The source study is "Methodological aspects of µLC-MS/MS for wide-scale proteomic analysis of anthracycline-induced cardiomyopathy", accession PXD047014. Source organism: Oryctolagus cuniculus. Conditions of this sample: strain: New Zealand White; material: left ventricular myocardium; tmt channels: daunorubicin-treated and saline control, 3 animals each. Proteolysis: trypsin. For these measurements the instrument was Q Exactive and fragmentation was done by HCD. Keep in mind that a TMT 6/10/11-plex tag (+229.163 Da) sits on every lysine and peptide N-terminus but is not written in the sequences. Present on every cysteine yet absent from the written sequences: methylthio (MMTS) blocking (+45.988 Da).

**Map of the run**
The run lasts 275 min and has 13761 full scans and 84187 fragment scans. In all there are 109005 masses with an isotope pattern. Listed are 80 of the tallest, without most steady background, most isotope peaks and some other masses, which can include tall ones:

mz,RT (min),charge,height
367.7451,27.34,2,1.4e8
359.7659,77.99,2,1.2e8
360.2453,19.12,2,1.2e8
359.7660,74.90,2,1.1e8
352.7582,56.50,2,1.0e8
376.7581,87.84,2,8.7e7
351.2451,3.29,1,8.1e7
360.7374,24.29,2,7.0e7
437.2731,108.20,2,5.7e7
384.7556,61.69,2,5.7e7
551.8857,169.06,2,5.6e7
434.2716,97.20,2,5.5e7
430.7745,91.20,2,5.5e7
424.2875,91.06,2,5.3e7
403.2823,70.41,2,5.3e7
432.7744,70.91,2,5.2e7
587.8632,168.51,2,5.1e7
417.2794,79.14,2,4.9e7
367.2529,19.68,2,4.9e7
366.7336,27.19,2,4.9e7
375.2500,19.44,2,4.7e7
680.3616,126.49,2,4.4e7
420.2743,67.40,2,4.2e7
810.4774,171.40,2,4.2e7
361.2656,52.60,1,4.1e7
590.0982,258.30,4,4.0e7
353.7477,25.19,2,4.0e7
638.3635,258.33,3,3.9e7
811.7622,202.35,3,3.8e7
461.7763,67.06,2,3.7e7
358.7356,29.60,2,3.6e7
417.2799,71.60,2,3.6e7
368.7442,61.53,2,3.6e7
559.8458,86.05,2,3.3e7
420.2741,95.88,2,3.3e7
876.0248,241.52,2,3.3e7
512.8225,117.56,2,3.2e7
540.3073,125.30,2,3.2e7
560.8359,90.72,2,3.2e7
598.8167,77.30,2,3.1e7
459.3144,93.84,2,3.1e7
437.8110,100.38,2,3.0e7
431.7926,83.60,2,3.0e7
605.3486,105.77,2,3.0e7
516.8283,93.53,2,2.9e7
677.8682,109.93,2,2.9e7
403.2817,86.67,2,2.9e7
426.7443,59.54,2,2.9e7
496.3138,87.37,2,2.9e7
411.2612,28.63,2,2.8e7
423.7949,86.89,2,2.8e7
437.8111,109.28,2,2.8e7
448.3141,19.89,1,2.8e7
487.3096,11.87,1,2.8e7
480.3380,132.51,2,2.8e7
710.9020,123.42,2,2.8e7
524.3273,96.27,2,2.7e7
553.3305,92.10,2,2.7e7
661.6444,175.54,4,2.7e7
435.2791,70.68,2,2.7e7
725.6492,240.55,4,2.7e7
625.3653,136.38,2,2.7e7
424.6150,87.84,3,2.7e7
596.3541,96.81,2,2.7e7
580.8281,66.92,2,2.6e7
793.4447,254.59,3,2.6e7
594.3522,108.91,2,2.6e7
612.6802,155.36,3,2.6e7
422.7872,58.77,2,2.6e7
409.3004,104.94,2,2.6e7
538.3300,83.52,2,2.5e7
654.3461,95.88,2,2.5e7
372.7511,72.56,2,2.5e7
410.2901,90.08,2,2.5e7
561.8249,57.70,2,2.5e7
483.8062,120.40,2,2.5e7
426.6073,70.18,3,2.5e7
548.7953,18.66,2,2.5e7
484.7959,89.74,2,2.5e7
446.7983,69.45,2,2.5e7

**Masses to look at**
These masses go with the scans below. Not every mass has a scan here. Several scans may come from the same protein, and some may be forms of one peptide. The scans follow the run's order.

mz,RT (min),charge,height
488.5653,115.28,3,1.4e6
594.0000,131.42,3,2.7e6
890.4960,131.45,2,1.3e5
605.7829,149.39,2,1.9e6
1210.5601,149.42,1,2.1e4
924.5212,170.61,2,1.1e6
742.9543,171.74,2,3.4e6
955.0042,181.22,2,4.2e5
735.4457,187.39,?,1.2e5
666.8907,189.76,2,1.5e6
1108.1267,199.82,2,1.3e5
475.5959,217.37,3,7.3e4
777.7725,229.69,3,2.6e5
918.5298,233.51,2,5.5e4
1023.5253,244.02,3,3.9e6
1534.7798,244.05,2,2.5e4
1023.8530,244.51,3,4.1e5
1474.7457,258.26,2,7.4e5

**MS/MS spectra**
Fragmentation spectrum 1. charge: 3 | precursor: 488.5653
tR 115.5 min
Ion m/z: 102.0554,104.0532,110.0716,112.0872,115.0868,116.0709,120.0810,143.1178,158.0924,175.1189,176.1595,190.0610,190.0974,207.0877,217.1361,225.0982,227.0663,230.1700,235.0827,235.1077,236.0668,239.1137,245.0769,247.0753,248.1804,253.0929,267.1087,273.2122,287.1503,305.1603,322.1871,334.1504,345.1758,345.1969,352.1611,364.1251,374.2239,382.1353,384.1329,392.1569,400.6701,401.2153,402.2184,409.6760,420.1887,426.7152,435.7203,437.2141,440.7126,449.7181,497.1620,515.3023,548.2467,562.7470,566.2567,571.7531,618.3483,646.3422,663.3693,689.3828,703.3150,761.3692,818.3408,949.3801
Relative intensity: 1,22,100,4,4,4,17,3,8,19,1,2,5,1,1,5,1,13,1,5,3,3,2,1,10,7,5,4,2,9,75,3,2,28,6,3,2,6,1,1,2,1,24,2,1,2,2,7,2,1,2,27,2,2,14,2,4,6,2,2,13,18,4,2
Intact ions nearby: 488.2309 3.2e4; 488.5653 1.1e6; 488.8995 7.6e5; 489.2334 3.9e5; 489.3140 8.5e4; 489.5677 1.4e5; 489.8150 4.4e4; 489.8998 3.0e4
Call: N[Deamidated]GLMDHEDFR - secure
From: F-actin cross-linking protein (ACTN2, G1TEM1)
Fragment ions: y1 +R 175.1189; y2 +F 322.1871; y3 +D 437.2141; y4 +E 566.2567; y5 +H 703.3150; y5(2+) 352.1611; y6 +D 818.3408; y6(2+) 409.6760; y7 +M 949.3801; b1 +N[Deamidated] 345.1969; b2 +G 402.2184; b3 +L 515.3023; b4 +M 646.3422; b5 +D 761.3692; b6(2+) +H 449.7181; b8(2+) +ED 571.7531; y1-NH3 158.0924; y2-NH3 305.1603; y3-NH3 420.1887; y4-H2O 548.2467; y6-H2O(2+) 400.6701; b6-H2O(2+) 440.7126; b8-H2O(2+) 562.7470; a2 374.2239; a4 618.3483; internal DH-CO 225.0982; internal ED-H2O 227.0663; internal HE-CO 239.1137; internal ED 245.0769; internal MD 247.0753; internal DH 253.0929; internal HE 267.1087; internal DHE-H2O 364.1251; internal DHE 382.1353; internal MDH 384.1329; internal DHED 497.1620; Imm-E 102.0554; Imm-M 104.0532; Imm-H 110.0716; Imm-R-NH3 112.0872; Imm-F 120.0810; whole tag 230.1700

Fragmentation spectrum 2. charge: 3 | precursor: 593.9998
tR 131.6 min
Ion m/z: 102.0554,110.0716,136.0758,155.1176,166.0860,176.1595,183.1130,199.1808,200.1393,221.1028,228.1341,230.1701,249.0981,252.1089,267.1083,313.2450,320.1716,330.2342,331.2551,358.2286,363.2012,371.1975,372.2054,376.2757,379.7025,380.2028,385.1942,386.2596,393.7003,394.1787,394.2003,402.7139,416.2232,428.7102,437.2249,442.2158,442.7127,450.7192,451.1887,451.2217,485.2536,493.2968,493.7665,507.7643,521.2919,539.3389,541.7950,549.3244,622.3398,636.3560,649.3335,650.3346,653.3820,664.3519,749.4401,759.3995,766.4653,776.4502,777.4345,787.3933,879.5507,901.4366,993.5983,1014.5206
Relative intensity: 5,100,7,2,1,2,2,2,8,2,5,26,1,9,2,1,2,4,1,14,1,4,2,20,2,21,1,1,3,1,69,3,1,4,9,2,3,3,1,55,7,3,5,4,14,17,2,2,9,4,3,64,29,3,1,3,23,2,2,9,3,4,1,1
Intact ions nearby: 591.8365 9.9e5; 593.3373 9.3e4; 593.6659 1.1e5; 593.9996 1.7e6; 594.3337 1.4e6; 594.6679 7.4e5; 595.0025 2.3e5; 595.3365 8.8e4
Call: QYEHNIINYK - secure
From: F-actin cross-linking protein (ACTN2, G1TEM1)
Fragment ions: y1 +K 376.2757; y2 +Y 539.3389; y3 +N 653.3820; y4 +I 766.4653; y5 +I 879.5507; y6 +N 993.5983; b1 +Q 358.2286; b2 +Y 521.2919; b3 +E 650.3346; b4 +H 787.3933; b4(2+) 394.2003; b5 +N 901.4366; b5(2+) 451.2217; b6 +I 1014.5206; b6(2+) 507.7643; y3-NH3 636.3560; y4-NH3 749.4401; b4-H2O(2+) 385.1942; b5-H2O(2+) 442.2158; b5-NH3(2+) 442.7127; a1 330.2342; a2 493.2968; a3 622.3398; a4 759.3995; internal NI-CO 200.1393; internal NI 228.1341; internal EH-H2O 249.0981; internal HN 252.1089; internal EH 267.1083; Imm-E 102.0554; Imm-H 110.0716; Imm-Y 136.0758; whole tag 230.1701

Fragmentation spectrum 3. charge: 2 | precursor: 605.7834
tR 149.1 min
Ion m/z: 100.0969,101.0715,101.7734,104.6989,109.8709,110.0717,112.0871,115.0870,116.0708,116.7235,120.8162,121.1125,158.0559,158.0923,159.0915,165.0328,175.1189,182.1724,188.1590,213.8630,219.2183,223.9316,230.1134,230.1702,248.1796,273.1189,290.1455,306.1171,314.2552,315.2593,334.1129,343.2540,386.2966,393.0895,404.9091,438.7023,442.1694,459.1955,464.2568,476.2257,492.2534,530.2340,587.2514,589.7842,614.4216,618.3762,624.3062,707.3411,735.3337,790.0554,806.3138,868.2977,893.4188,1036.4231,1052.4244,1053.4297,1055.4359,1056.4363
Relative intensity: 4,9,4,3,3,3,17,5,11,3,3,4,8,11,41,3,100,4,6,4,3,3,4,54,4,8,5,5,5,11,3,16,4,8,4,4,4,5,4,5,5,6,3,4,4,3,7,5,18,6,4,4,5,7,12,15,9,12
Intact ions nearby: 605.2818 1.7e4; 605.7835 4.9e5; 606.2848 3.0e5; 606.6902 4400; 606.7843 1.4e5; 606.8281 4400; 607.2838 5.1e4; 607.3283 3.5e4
Call: ICDQWDR - probable
From: F-actin cross-linking protein (ACTN2, G1TEM1)
Fragment ions: y1 +R 175.1189; y2 +D 290.1455; y3 +W 476.2257; y6 +CDQ 868.2977; b1 +I 343.2540; b2 +C 492.2534; b4 +DQ 735.3337; y1-NH3 158.0923; y2-NH3 273.1189; y3-NH3 459.1955; y4-NH3 587.2514; a1 315.2593; a2 464.2568; a4 707.3411; internal CDQ 393.0895; Imm-Q 101.0715; Imm-R-NH3 112.0871; Imm-W 159.0915; whole tag 230.1702

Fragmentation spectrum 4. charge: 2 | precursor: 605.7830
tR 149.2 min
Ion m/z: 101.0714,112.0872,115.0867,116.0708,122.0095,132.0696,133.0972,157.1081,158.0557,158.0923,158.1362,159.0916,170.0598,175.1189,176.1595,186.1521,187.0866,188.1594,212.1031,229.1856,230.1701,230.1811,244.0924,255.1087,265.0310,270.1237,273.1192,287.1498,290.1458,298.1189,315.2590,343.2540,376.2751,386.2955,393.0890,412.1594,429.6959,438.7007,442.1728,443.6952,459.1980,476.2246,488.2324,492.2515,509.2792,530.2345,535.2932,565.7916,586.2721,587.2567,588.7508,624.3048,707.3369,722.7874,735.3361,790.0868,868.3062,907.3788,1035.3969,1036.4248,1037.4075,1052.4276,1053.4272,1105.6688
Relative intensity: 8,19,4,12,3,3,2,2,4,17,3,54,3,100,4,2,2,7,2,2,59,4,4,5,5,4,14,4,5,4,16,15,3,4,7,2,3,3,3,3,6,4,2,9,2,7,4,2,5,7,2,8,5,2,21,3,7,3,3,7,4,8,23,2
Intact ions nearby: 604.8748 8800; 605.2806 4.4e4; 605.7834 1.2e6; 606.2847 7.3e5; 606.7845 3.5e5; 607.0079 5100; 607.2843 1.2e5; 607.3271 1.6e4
Same precursor as scan 3 and at about the same time. The peaks in common include that scan's b1, b2, b4, y1, y2, y3 and y6.
Call: ICDQWDR - probable
From: F-actin cross-linking protein (ACTN2, G1TEM1)
Fragment ions: y1 +R 175.1189; y2 +D 290.1458; y3 +W 476.2246; y6 +CDQ 868.3062; b1 +I 343.2540; b2 +C 492.2515; b4 +DQ 735.3361; y1-H2O 157.1081; y1-NH3 158.0923; y2-NH3 273.1192; y3-NH3 459.1980; y4-H2O 586.2721; y4-NH3 587.2567; a1 315.2590; a4 707.3369; internal DQ 244.0924; internal CD 265.0310; internal CDQ 393.0890; Imm-Q 101.0714; Imm-R-NH3 112.0872; Imm-W 159.0916; whole tag 230.1701

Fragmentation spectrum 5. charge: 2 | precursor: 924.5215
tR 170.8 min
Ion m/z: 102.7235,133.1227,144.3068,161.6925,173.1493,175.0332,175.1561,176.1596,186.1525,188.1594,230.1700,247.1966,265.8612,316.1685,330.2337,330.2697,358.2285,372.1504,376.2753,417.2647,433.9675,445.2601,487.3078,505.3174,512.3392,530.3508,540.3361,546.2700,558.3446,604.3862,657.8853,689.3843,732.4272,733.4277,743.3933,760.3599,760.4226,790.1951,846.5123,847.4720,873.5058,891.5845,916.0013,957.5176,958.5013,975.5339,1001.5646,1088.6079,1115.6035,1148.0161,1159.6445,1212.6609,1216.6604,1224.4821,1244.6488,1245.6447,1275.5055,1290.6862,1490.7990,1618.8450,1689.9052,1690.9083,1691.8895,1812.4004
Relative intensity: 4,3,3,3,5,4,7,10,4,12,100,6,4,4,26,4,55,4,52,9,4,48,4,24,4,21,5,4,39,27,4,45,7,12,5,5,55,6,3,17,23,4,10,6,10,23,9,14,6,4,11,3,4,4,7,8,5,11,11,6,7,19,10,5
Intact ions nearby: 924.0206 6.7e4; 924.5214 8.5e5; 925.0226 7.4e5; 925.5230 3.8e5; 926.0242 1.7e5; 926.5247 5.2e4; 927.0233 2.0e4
Call: QSIMAIQNEVEK - secure
From: F-actin cross-linking protein (ACTN2, G1TEM1)
Fragment ions: y1 +K 376.2753; y2 +E 505.3174; y3 +V 604.3862; y4 +E 733.4277; y5 +N 847.4720; y6 +Q 975.5339; y7 +I 1088.6079; y8 +A 1159.6445; y9 +M 1290.6862; y11 +SI 1490.7990; b1 +Q 358.2285; b2 +S 445.2601; b3 +I 558.3446; b4 +M 689.3843; b5 +A 760.4226; b6 +I 873.5058; b7 +Q 1001.5646; b8 +N 1115.6035; b9 +E 1244.6488; y2-H2O 487.3078; y6-H2O 957.5176; y6-NH3 958.5013; b3-H2O 540.3361; b5-NH3 743.3933; a1 330.2337; a2 417.2647; a3 530.3508; a5 732.4272; a9 1216.6604; precursor-NH3(2+) 916.0013; internal IMA 316.1685; internal QNE 372.1504; whole tag 230.1700; b9 13C 1245.6447

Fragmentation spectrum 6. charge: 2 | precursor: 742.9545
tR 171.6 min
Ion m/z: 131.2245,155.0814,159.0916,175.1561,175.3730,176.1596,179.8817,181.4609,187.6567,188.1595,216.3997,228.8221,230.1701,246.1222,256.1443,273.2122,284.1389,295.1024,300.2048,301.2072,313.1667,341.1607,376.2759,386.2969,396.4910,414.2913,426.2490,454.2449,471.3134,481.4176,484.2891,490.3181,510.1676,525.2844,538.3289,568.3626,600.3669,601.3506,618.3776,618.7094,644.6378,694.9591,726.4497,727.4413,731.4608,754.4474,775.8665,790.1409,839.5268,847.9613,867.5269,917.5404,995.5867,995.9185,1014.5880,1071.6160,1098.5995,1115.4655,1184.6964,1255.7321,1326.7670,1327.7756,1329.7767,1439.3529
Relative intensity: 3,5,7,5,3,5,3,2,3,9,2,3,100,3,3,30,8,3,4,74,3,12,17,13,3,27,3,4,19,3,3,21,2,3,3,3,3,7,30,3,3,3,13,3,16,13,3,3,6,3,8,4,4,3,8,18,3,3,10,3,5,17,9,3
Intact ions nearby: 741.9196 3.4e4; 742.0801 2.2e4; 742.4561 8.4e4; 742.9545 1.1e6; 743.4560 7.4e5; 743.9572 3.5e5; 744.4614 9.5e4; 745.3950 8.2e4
Call: AIGPWIQNK - secure
From: F-actin cross-linking protein (ACTN2, G1TEM1)
Fragment ions: y1 +K 376.2759; y2 +N 490.3181; y3 +Q 618.3776; y4 +I 731.4608; y5 +W 917.5404; y6 +P 1014.5880; y7 +G 1071.6160; y8 +I 1184.6964; b1 +A 301.2072; b2 +I 414.2913; b3 +G 471.3134; b4 +P 568.3626; b5 +W 754.4474; b6 +I 867.5269; b7 +Q 995.5867; y3-H2O 600.3669; y3-NH3 601.3506; a1 273.2122; a2 386.2969; a5 726.4497; internal GP 155.0814; internal PW-CO 256.1443; internal PW 284.1389; internal GPW 341.1607; internal IGPW 454.2449; internal PWIQ 525.2844; Imm-W 159.0916; whole tag 230.1701

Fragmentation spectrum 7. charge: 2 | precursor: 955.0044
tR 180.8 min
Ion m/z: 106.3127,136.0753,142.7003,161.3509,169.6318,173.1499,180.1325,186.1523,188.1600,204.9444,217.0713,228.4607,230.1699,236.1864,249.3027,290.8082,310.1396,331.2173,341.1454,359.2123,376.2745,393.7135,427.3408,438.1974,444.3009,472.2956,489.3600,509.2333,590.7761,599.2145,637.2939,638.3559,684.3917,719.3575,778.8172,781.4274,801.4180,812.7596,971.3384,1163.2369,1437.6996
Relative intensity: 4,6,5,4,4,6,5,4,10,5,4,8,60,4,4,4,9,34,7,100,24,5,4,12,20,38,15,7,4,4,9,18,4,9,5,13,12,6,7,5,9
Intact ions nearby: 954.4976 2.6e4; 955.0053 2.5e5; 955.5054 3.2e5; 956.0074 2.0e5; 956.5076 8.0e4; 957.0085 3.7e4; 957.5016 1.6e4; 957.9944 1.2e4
Call: ELPPDQAQYCIK - secure
From: F-actin cross-linking protein (ACTN2, G1TEM1)
Fragment ions: y1 +K 376.2745; y2 +I 489.3600; y3 +C 638.3559; y4 +Y 801.4180; y10 1437.6996; y10(2+) 719.3575; b1 +E 359.2123; b2 +L 472.2956; b5 +PPD 781.4274; a1 331.2173; a2 444.3009; internal PPD 310.1396; internal PDQ 341.1454; internal PPDQ 438.1974; internal PPDQA 509.2333; internal PPDQAQ 637.2939; Imm-Y 136.0753; whole tag 230.1699

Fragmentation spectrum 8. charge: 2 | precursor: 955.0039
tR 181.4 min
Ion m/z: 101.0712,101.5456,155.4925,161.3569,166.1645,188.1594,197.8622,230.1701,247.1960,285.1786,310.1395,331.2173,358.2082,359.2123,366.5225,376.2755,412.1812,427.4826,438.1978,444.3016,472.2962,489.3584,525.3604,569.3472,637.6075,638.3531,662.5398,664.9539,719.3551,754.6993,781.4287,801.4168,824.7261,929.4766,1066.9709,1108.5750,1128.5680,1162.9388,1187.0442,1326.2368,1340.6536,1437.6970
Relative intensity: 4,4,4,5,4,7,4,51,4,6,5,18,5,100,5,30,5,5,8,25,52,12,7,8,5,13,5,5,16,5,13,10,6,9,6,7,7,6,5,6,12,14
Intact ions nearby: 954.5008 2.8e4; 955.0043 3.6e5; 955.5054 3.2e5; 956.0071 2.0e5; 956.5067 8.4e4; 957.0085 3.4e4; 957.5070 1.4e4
The same precursor as scan 7. Shared peaks include that scan's b2, b5, y1, y2, y3, y4, y10 and y10(2+).
Call: ELPPDQAQYCIK - secure
From: F-actin cross-linking protein (ACTN2, G1TEM1)
Fragment ions: y1 +K 376.2755; y2 +I 489.3584; y3 +C 638.3531; y4 +Y 801.4168; y5 +Q 929.4766; y7 +QA 1128.5680; y9 +PD 1340.6536; y10 +P 1437.6970; y10(2+) 719.3551; b1 +E 359.2123; b2 +L 472.2962; b3 +P 569.3472; b5 +PD 781.4287; b8 +QAQ 1108.5750; a1 331.2173; a2 444.3016; internal PPD 310.1395; internal PDQA 412.1812; internal PPDQ 438.1978; Imm-Q 101.0712; whole tag 230.1701

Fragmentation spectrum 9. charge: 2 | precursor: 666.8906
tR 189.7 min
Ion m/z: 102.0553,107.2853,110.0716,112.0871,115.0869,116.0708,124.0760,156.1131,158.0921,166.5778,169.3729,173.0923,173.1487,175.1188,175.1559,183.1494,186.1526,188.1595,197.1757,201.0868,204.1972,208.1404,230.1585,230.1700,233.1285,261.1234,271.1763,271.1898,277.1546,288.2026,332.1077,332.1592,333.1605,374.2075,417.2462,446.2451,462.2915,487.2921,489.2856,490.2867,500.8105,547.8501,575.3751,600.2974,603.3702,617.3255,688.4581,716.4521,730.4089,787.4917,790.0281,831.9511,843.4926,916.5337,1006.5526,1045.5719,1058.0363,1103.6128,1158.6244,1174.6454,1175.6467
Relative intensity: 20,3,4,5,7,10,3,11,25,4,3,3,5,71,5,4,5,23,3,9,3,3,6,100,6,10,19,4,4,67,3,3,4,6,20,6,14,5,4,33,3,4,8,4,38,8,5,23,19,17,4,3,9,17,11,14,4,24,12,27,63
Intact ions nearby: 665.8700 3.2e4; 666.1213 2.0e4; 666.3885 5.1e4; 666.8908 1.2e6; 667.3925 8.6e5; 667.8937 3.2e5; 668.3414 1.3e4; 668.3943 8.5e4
Call: PYILAEELR - secure
From: F-actin cross-linking protein (ACTN2, G1TEM1)
Fragment ions: y1 +R 175.1188; y2 +L 288.2026; y3 +E 417.2462; y5 +AE 617.3255; y6 +L 730.4089; y7 +I 843.4926; y8 +Y 1006.5526; b2 +PY 490.2867; b3 +I 603.3702; b4 +L 716.4521; b5 +A 787.4917; b6 +E 916.5337; b7 +E 1045.5719; y1-NH3 158.0921; y2-NH3 271.1763; y5-NH3 600.2974; a2 462.2915; a3 575.3751; a4 688.4581; internal AE-CO 173.0923; internal AE 201.0868; internal YI 277.1546; Imm-E 102.0553; Imm-R-NH3 112.0871; whole tag 230.1700

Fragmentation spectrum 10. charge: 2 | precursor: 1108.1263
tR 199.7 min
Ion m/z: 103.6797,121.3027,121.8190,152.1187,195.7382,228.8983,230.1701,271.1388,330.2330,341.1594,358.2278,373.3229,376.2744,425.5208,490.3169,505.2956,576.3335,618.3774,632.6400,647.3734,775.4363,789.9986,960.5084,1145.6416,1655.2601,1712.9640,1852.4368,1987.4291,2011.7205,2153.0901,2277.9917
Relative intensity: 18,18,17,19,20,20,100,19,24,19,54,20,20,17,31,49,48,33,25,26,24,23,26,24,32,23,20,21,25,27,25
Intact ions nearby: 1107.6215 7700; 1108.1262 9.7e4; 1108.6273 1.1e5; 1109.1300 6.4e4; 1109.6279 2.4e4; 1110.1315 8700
Relative to scan 6, this peptide measures about 730.34 Da heavier. The peaks in common include that scan's y1, y2 and y3.
Call: QFAAQANAIGPWIQNK - secure
From: F-actin cross-linking protein (ACTN2, G1TEM1)
Fragment ions: y1 +K 376.2744; y2 +N 490.3169; y3 +Q 618.3774; b1 +Q 358.2278; b2 +F 505.2956; b3 +A 576.3335; b4 +A 647.3734; b5 +Q 775.4363; b7 +AN 960.5084; a1 330.2330; internal AAQ 271.1388; internal GPW 341.1594; whole tag 230.1701

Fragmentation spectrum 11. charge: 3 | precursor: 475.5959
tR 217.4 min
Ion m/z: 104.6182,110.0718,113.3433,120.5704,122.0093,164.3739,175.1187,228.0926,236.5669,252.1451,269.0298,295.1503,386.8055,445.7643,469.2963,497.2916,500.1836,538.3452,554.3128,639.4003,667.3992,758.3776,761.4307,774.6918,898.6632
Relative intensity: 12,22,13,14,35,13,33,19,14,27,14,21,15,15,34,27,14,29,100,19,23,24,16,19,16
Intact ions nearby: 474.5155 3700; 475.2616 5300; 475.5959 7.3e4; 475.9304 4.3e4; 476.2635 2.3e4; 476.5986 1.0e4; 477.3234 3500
Call: no confident match

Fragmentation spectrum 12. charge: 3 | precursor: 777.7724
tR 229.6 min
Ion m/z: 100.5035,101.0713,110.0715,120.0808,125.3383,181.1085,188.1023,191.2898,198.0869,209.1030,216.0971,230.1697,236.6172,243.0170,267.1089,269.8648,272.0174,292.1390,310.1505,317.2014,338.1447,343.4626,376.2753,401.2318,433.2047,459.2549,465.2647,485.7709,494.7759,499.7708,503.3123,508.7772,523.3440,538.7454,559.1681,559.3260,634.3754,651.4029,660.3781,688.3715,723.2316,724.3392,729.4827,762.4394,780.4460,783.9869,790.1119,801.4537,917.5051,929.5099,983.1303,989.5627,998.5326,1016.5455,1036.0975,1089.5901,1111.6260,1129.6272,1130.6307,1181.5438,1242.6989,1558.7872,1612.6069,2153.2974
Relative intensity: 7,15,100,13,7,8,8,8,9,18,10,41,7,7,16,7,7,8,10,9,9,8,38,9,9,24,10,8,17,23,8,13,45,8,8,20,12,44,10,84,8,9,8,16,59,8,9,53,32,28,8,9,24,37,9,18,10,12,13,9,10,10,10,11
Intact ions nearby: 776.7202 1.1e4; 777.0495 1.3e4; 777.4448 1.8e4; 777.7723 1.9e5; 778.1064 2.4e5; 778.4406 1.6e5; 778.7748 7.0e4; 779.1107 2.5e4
Call: SIEEIQSLITAHEQFK - secure
From: F-actin cross-linking protein (ACTN2, G1TEM1)
Fragment ions: y1 +K 376.2753; y2 +F 523.3440; y3 +Q 651.4029; y4 +E 780.4460; y5 +H 917.5051; y5(2+) 459.2549; y6(2+) +A 494.7759; y7 +T 1089.5901; b1 +S 317.2014; b3 +IE 559.3260; b4 +E 688.3715; b5 +I 801.4537; b6 +Q 929.5099; b7 +S 1016.5455; b8 +L 1129.6272; y3-NH3 634.3754; y4-H2O 762.4394; y6-H2O(2+) 485.7709; b7-H2O 998.5326; b8-H2O 1111.6260; a4 660.3781; internal AH-CO 181.1085; internal QS-CO 188.1023; internal QS-H2O 198.0869; internal AH 209.1030; internal QS 216.0971; internal HE 267.1089; internal TAH-H2O 292.1390; internal TAH 310.1505; internal AHE 338.1447; Imm-Q 101.0713; Imm-H 110.0715; Imm-F 120.0808; whole tag 230.1697; b8 13C 1130.6307

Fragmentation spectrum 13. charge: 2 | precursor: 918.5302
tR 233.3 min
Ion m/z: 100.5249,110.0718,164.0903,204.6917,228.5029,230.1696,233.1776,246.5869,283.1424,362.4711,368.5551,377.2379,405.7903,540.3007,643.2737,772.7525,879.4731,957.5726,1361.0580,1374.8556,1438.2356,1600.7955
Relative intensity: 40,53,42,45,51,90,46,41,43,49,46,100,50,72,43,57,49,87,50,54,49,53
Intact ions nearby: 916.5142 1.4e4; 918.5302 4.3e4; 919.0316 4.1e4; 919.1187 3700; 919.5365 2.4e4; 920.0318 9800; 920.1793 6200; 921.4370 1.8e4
Call: FYPLEPWQIGK - probable
From: D-dopachrome decarboxylase (LOC100359341, G1U2E9)
Fragment ions: y6 957.5726; b1 +F 377.2379; b2 +Y 540.3007; b5 +PLE 879.4731; whole tag 230.1696

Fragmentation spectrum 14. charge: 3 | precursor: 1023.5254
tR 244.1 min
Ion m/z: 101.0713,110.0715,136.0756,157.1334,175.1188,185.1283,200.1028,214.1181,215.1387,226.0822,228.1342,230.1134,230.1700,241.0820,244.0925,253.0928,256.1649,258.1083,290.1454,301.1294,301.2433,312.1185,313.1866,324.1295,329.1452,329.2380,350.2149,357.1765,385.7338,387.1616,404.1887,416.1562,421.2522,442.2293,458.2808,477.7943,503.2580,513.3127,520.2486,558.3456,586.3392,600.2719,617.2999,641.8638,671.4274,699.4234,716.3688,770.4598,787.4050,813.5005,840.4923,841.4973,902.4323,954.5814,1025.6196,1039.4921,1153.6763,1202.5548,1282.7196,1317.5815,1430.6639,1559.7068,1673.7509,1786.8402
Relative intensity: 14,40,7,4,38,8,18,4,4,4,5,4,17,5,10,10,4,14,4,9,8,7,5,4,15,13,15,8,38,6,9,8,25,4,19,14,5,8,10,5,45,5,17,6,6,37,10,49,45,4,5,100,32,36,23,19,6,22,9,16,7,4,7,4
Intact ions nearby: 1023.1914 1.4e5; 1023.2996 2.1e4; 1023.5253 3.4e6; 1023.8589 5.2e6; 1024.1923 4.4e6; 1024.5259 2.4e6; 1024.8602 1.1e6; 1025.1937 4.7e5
Call: VEQIAAIAQELNELDYHDAVNVNDR - secure
From: F-actin cross-linking protein (ACTN2, G1TEM1)
Fragment ions: y1 +R 175.1188; y2 +D 290.1454; y3 +N 404.1887; y4 +V 503.2580; y5 +N 617.2999; y6 +V 716.3688; y7 +A 787.4050; y8 +D 902.4323; y9 +H 1039.4921; y9(2+) 520.2486; y10 +Y 1202.5548; y11 +D 1317.5815; y12 +L 1430.6639; y13 +E 1559.7068; y14 +N 1673.7509; y15 +L 1786.8402; b1 +V 329.2380; b2 +E 458.2808; b3 +Q 586.3392; b4 +I 699.4234; b5 +A 770.4598; b6 +A 841.4973; b7 +I 954.5814; b8 +A 1025.6196; b9 +Q 1153.6763; b10 +E 1282.7196; y3-NH3 387.1616; y5-NH3 600.2719; a1 301.2433; a3 558.3456; a4 671.4274; a6 813.5005; internal IA-CO 157.1334; internal IA 185.1283; internal AQ 200.1028; internal VN 214.1181; internal NE-H2O 226.0822; internal LN 228.1342; internal EQ-CO 230.1134; internal NE 244.0925; internal HD 253.0928; internal IAA 256.1649; internal EQ 258.1083; internal YH 301.1294; internal QIA 313.1866; internal HDA 324.1295; internal AQE 329.1452; internal ELN 357.1765; internal DYH 416.1562; internal EQIA 442.2293; Imm-Q 101.0713; Imm-H 110.0715; Imm-Y 136.0756; whole tag 230.1700

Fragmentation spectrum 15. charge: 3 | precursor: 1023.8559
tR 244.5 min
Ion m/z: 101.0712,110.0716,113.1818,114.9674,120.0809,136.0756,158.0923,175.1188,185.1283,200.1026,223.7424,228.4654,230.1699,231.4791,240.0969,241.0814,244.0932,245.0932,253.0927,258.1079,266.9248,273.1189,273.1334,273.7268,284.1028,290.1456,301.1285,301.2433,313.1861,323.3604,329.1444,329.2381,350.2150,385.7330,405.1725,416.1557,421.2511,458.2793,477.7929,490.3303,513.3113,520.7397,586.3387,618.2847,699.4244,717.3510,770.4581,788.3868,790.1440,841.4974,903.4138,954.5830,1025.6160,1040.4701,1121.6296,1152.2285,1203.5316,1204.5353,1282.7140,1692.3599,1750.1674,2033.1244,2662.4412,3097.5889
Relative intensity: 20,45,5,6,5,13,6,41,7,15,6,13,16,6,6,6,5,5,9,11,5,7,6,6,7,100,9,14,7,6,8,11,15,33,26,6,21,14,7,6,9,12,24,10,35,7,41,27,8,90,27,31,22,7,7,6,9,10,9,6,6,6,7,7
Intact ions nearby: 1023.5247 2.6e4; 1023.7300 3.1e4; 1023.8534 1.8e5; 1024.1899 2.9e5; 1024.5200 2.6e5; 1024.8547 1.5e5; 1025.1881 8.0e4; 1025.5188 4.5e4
Against scan 14, this peptide measures about 0.99 Da heavier. Recurring here: that scan's b4, b5, b6, b7, b8, b10, y1 and y2. Moved by the same mass: that scan's y3 to 405.1725, y5 to 618.2847, y6 to 717.3510, y7 to 788.3868, y8 to 903.4138.
Call: VEQIAAIAQELNELDYHDAVNVN[Deamidated]DR - secure
From: F-actin cross-linking protein (ACTN2, G1TEM1)
Fragment ions: y1 +R 175.1188; y2 +D 290.1456; y3 +N[Deamidated] 405.1725; y5 +NV 618.2847; y6 +V 717.3510; y7 +A 788.3868; y8 +D 903.4138; y9 +H 1040.4701; y9(2+) 520.7397; y10 +Y 1203.5316; b1 +V 329.2381; b2 +E 458.2793; b3 +Q 586.3387; b4 +I 699.4244; b5 +A 770.4581; b6 +A 841.4974; b7 +I 954.5830; b8 +A 1025.6160; b10 +QE 1282.7140; y1-NH3 158.0923; y2-NH3 273.1189; y5-NH3(2+) 301.1285; a1 301.2433; internal IA 185.1283; internal AQ 200.1026; internal EQ-H2O 240.0969; internal NE 244.0932; internal HD 253.0927; internal EQ 258.1079; internal QIA 313.1861; internal AQE 329.1444; internal DYH 416.1557; Imm-Q 101.0712; Imm-H 110.0716; Imm-Y 136.0756; whole tag 230.1699; y10 13C 1204.5353

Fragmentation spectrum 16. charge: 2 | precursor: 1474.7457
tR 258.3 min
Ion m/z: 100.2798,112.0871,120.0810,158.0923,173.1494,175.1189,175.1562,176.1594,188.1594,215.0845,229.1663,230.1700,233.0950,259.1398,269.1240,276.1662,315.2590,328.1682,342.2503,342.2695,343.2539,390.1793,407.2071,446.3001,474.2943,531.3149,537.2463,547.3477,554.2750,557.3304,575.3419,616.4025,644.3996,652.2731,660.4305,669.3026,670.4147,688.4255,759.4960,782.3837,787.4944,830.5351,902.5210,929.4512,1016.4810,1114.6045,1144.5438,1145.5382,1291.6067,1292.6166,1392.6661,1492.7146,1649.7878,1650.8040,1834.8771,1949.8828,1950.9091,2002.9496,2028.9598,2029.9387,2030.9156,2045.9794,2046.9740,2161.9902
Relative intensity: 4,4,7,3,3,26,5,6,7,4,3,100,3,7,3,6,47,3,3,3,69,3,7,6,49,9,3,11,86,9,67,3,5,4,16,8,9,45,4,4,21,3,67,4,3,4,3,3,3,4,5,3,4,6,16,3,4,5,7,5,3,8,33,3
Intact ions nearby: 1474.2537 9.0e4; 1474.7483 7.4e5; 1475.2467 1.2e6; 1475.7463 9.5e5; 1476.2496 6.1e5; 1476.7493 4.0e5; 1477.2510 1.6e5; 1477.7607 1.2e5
Call: IMTLVDPN[Deamidated]GQGTVTFQSFIDFMTR - secure
From: F-actin cross-linking protein (ACTN2, G1TEM1)
Fragment ions: y1 +R 175.1189; y2 +T 276.1662; y3 +M 407.2071; y4 +F 554.2750; y5 +D 669.3026; y6 +I 782.3837; y7 +F 929.4512; y8 +S 1016.4810; y9 +Q 1144.5438; y10 +F 1291.6067; y11 +T 1392.6661; y14 +GTV 1649.7878; y16 +GQ 1834.8771; y18 +PN[Deamidated] 2046.9740; y19 +D 2161.9902; b1 +I 343.2539; b2 +M 474.2943; b3 +T 575.3419; b4 +L 688.4255; b5 +V 787.4944; b6 +D 902.5210; b8 +PN[Deamidated] 1114.6045; y1-NH3 158.0923; y2-NH3 259.1398; y3-NH3 390.1793; y4-NH3 537.2463; y5-NH3 652.2731; y18-H2O 2028.9598; y18-NH3 2029.9387; b3-H2O 557.3304; b4-H2O 670.4147; a1 315.2590; a2 446.3001; a3 547.3477; a4 660.4305; a5 759.4960; internal MT-H2O 215.0845; internal MT 233.0950; Imm-R-NH3 112.0871; Imm-F 120.0810; whole tag 230.1700; y9 13C 1145.5382; y10 13C 1292.6166; y14 13C 1650.8040

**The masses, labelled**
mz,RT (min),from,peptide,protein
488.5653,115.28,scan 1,N[Deamidated]GLMDHEDFR,ACTN2
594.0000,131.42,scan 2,QYEHNIINYK,ACTN2
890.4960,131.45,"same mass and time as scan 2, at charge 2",QYEHNIINYK,ACTN2
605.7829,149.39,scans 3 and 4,ICDQWDR,ACTN2
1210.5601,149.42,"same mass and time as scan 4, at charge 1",ICDQWDR,ACTN2
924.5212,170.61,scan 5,QSIMAIQNEVEK,ACTN2
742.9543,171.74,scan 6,AIGPWIQNK,ACTN2
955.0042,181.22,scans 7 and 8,ELPPDQAQYCIK,ACTN2
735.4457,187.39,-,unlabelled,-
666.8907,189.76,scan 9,PYILAEELR,ACTN2
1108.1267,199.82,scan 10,QFAAQANAIGPWIQNK,ACTN2
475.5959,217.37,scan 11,unlabelled,-
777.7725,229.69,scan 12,SIEEIQSLITAHEQFK,ACTN2
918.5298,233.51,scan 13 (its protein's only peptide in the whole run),FYPLEPWQIGK,D-dopachrome decarboxylase (G1U2E9) (rests on one peptide)
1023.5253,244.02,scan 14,VEQIAAIAQELNELDYHDAVNVNDR,ACTN2
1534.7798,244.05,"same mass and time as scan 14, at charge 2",VEQIAAIAQELNELDYHDAVNVNDR,ACTN2
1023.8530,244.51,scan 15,VEQIAAIAQELNELDYHDAVNVN[Deamidated]DR,ACTN2
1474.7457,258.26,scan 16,IMTLVDPN[Deamidated]GQGTVTFQSFIDFMTR,ACTN2

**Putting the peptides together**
- Scans 1, 2, 3, 4, 5, 6, 7, 8, 9, 10, 12, 14, 15 and 16: 11 peptides of F-actin cross-linking protein (ACTN2, G1TEM1). These scans cover residues 457-481, 485-491, 546-561, 572-583, 640-655, 679-688, 769-778, 796-819, 842-850 and 852-863 of its 893 residues.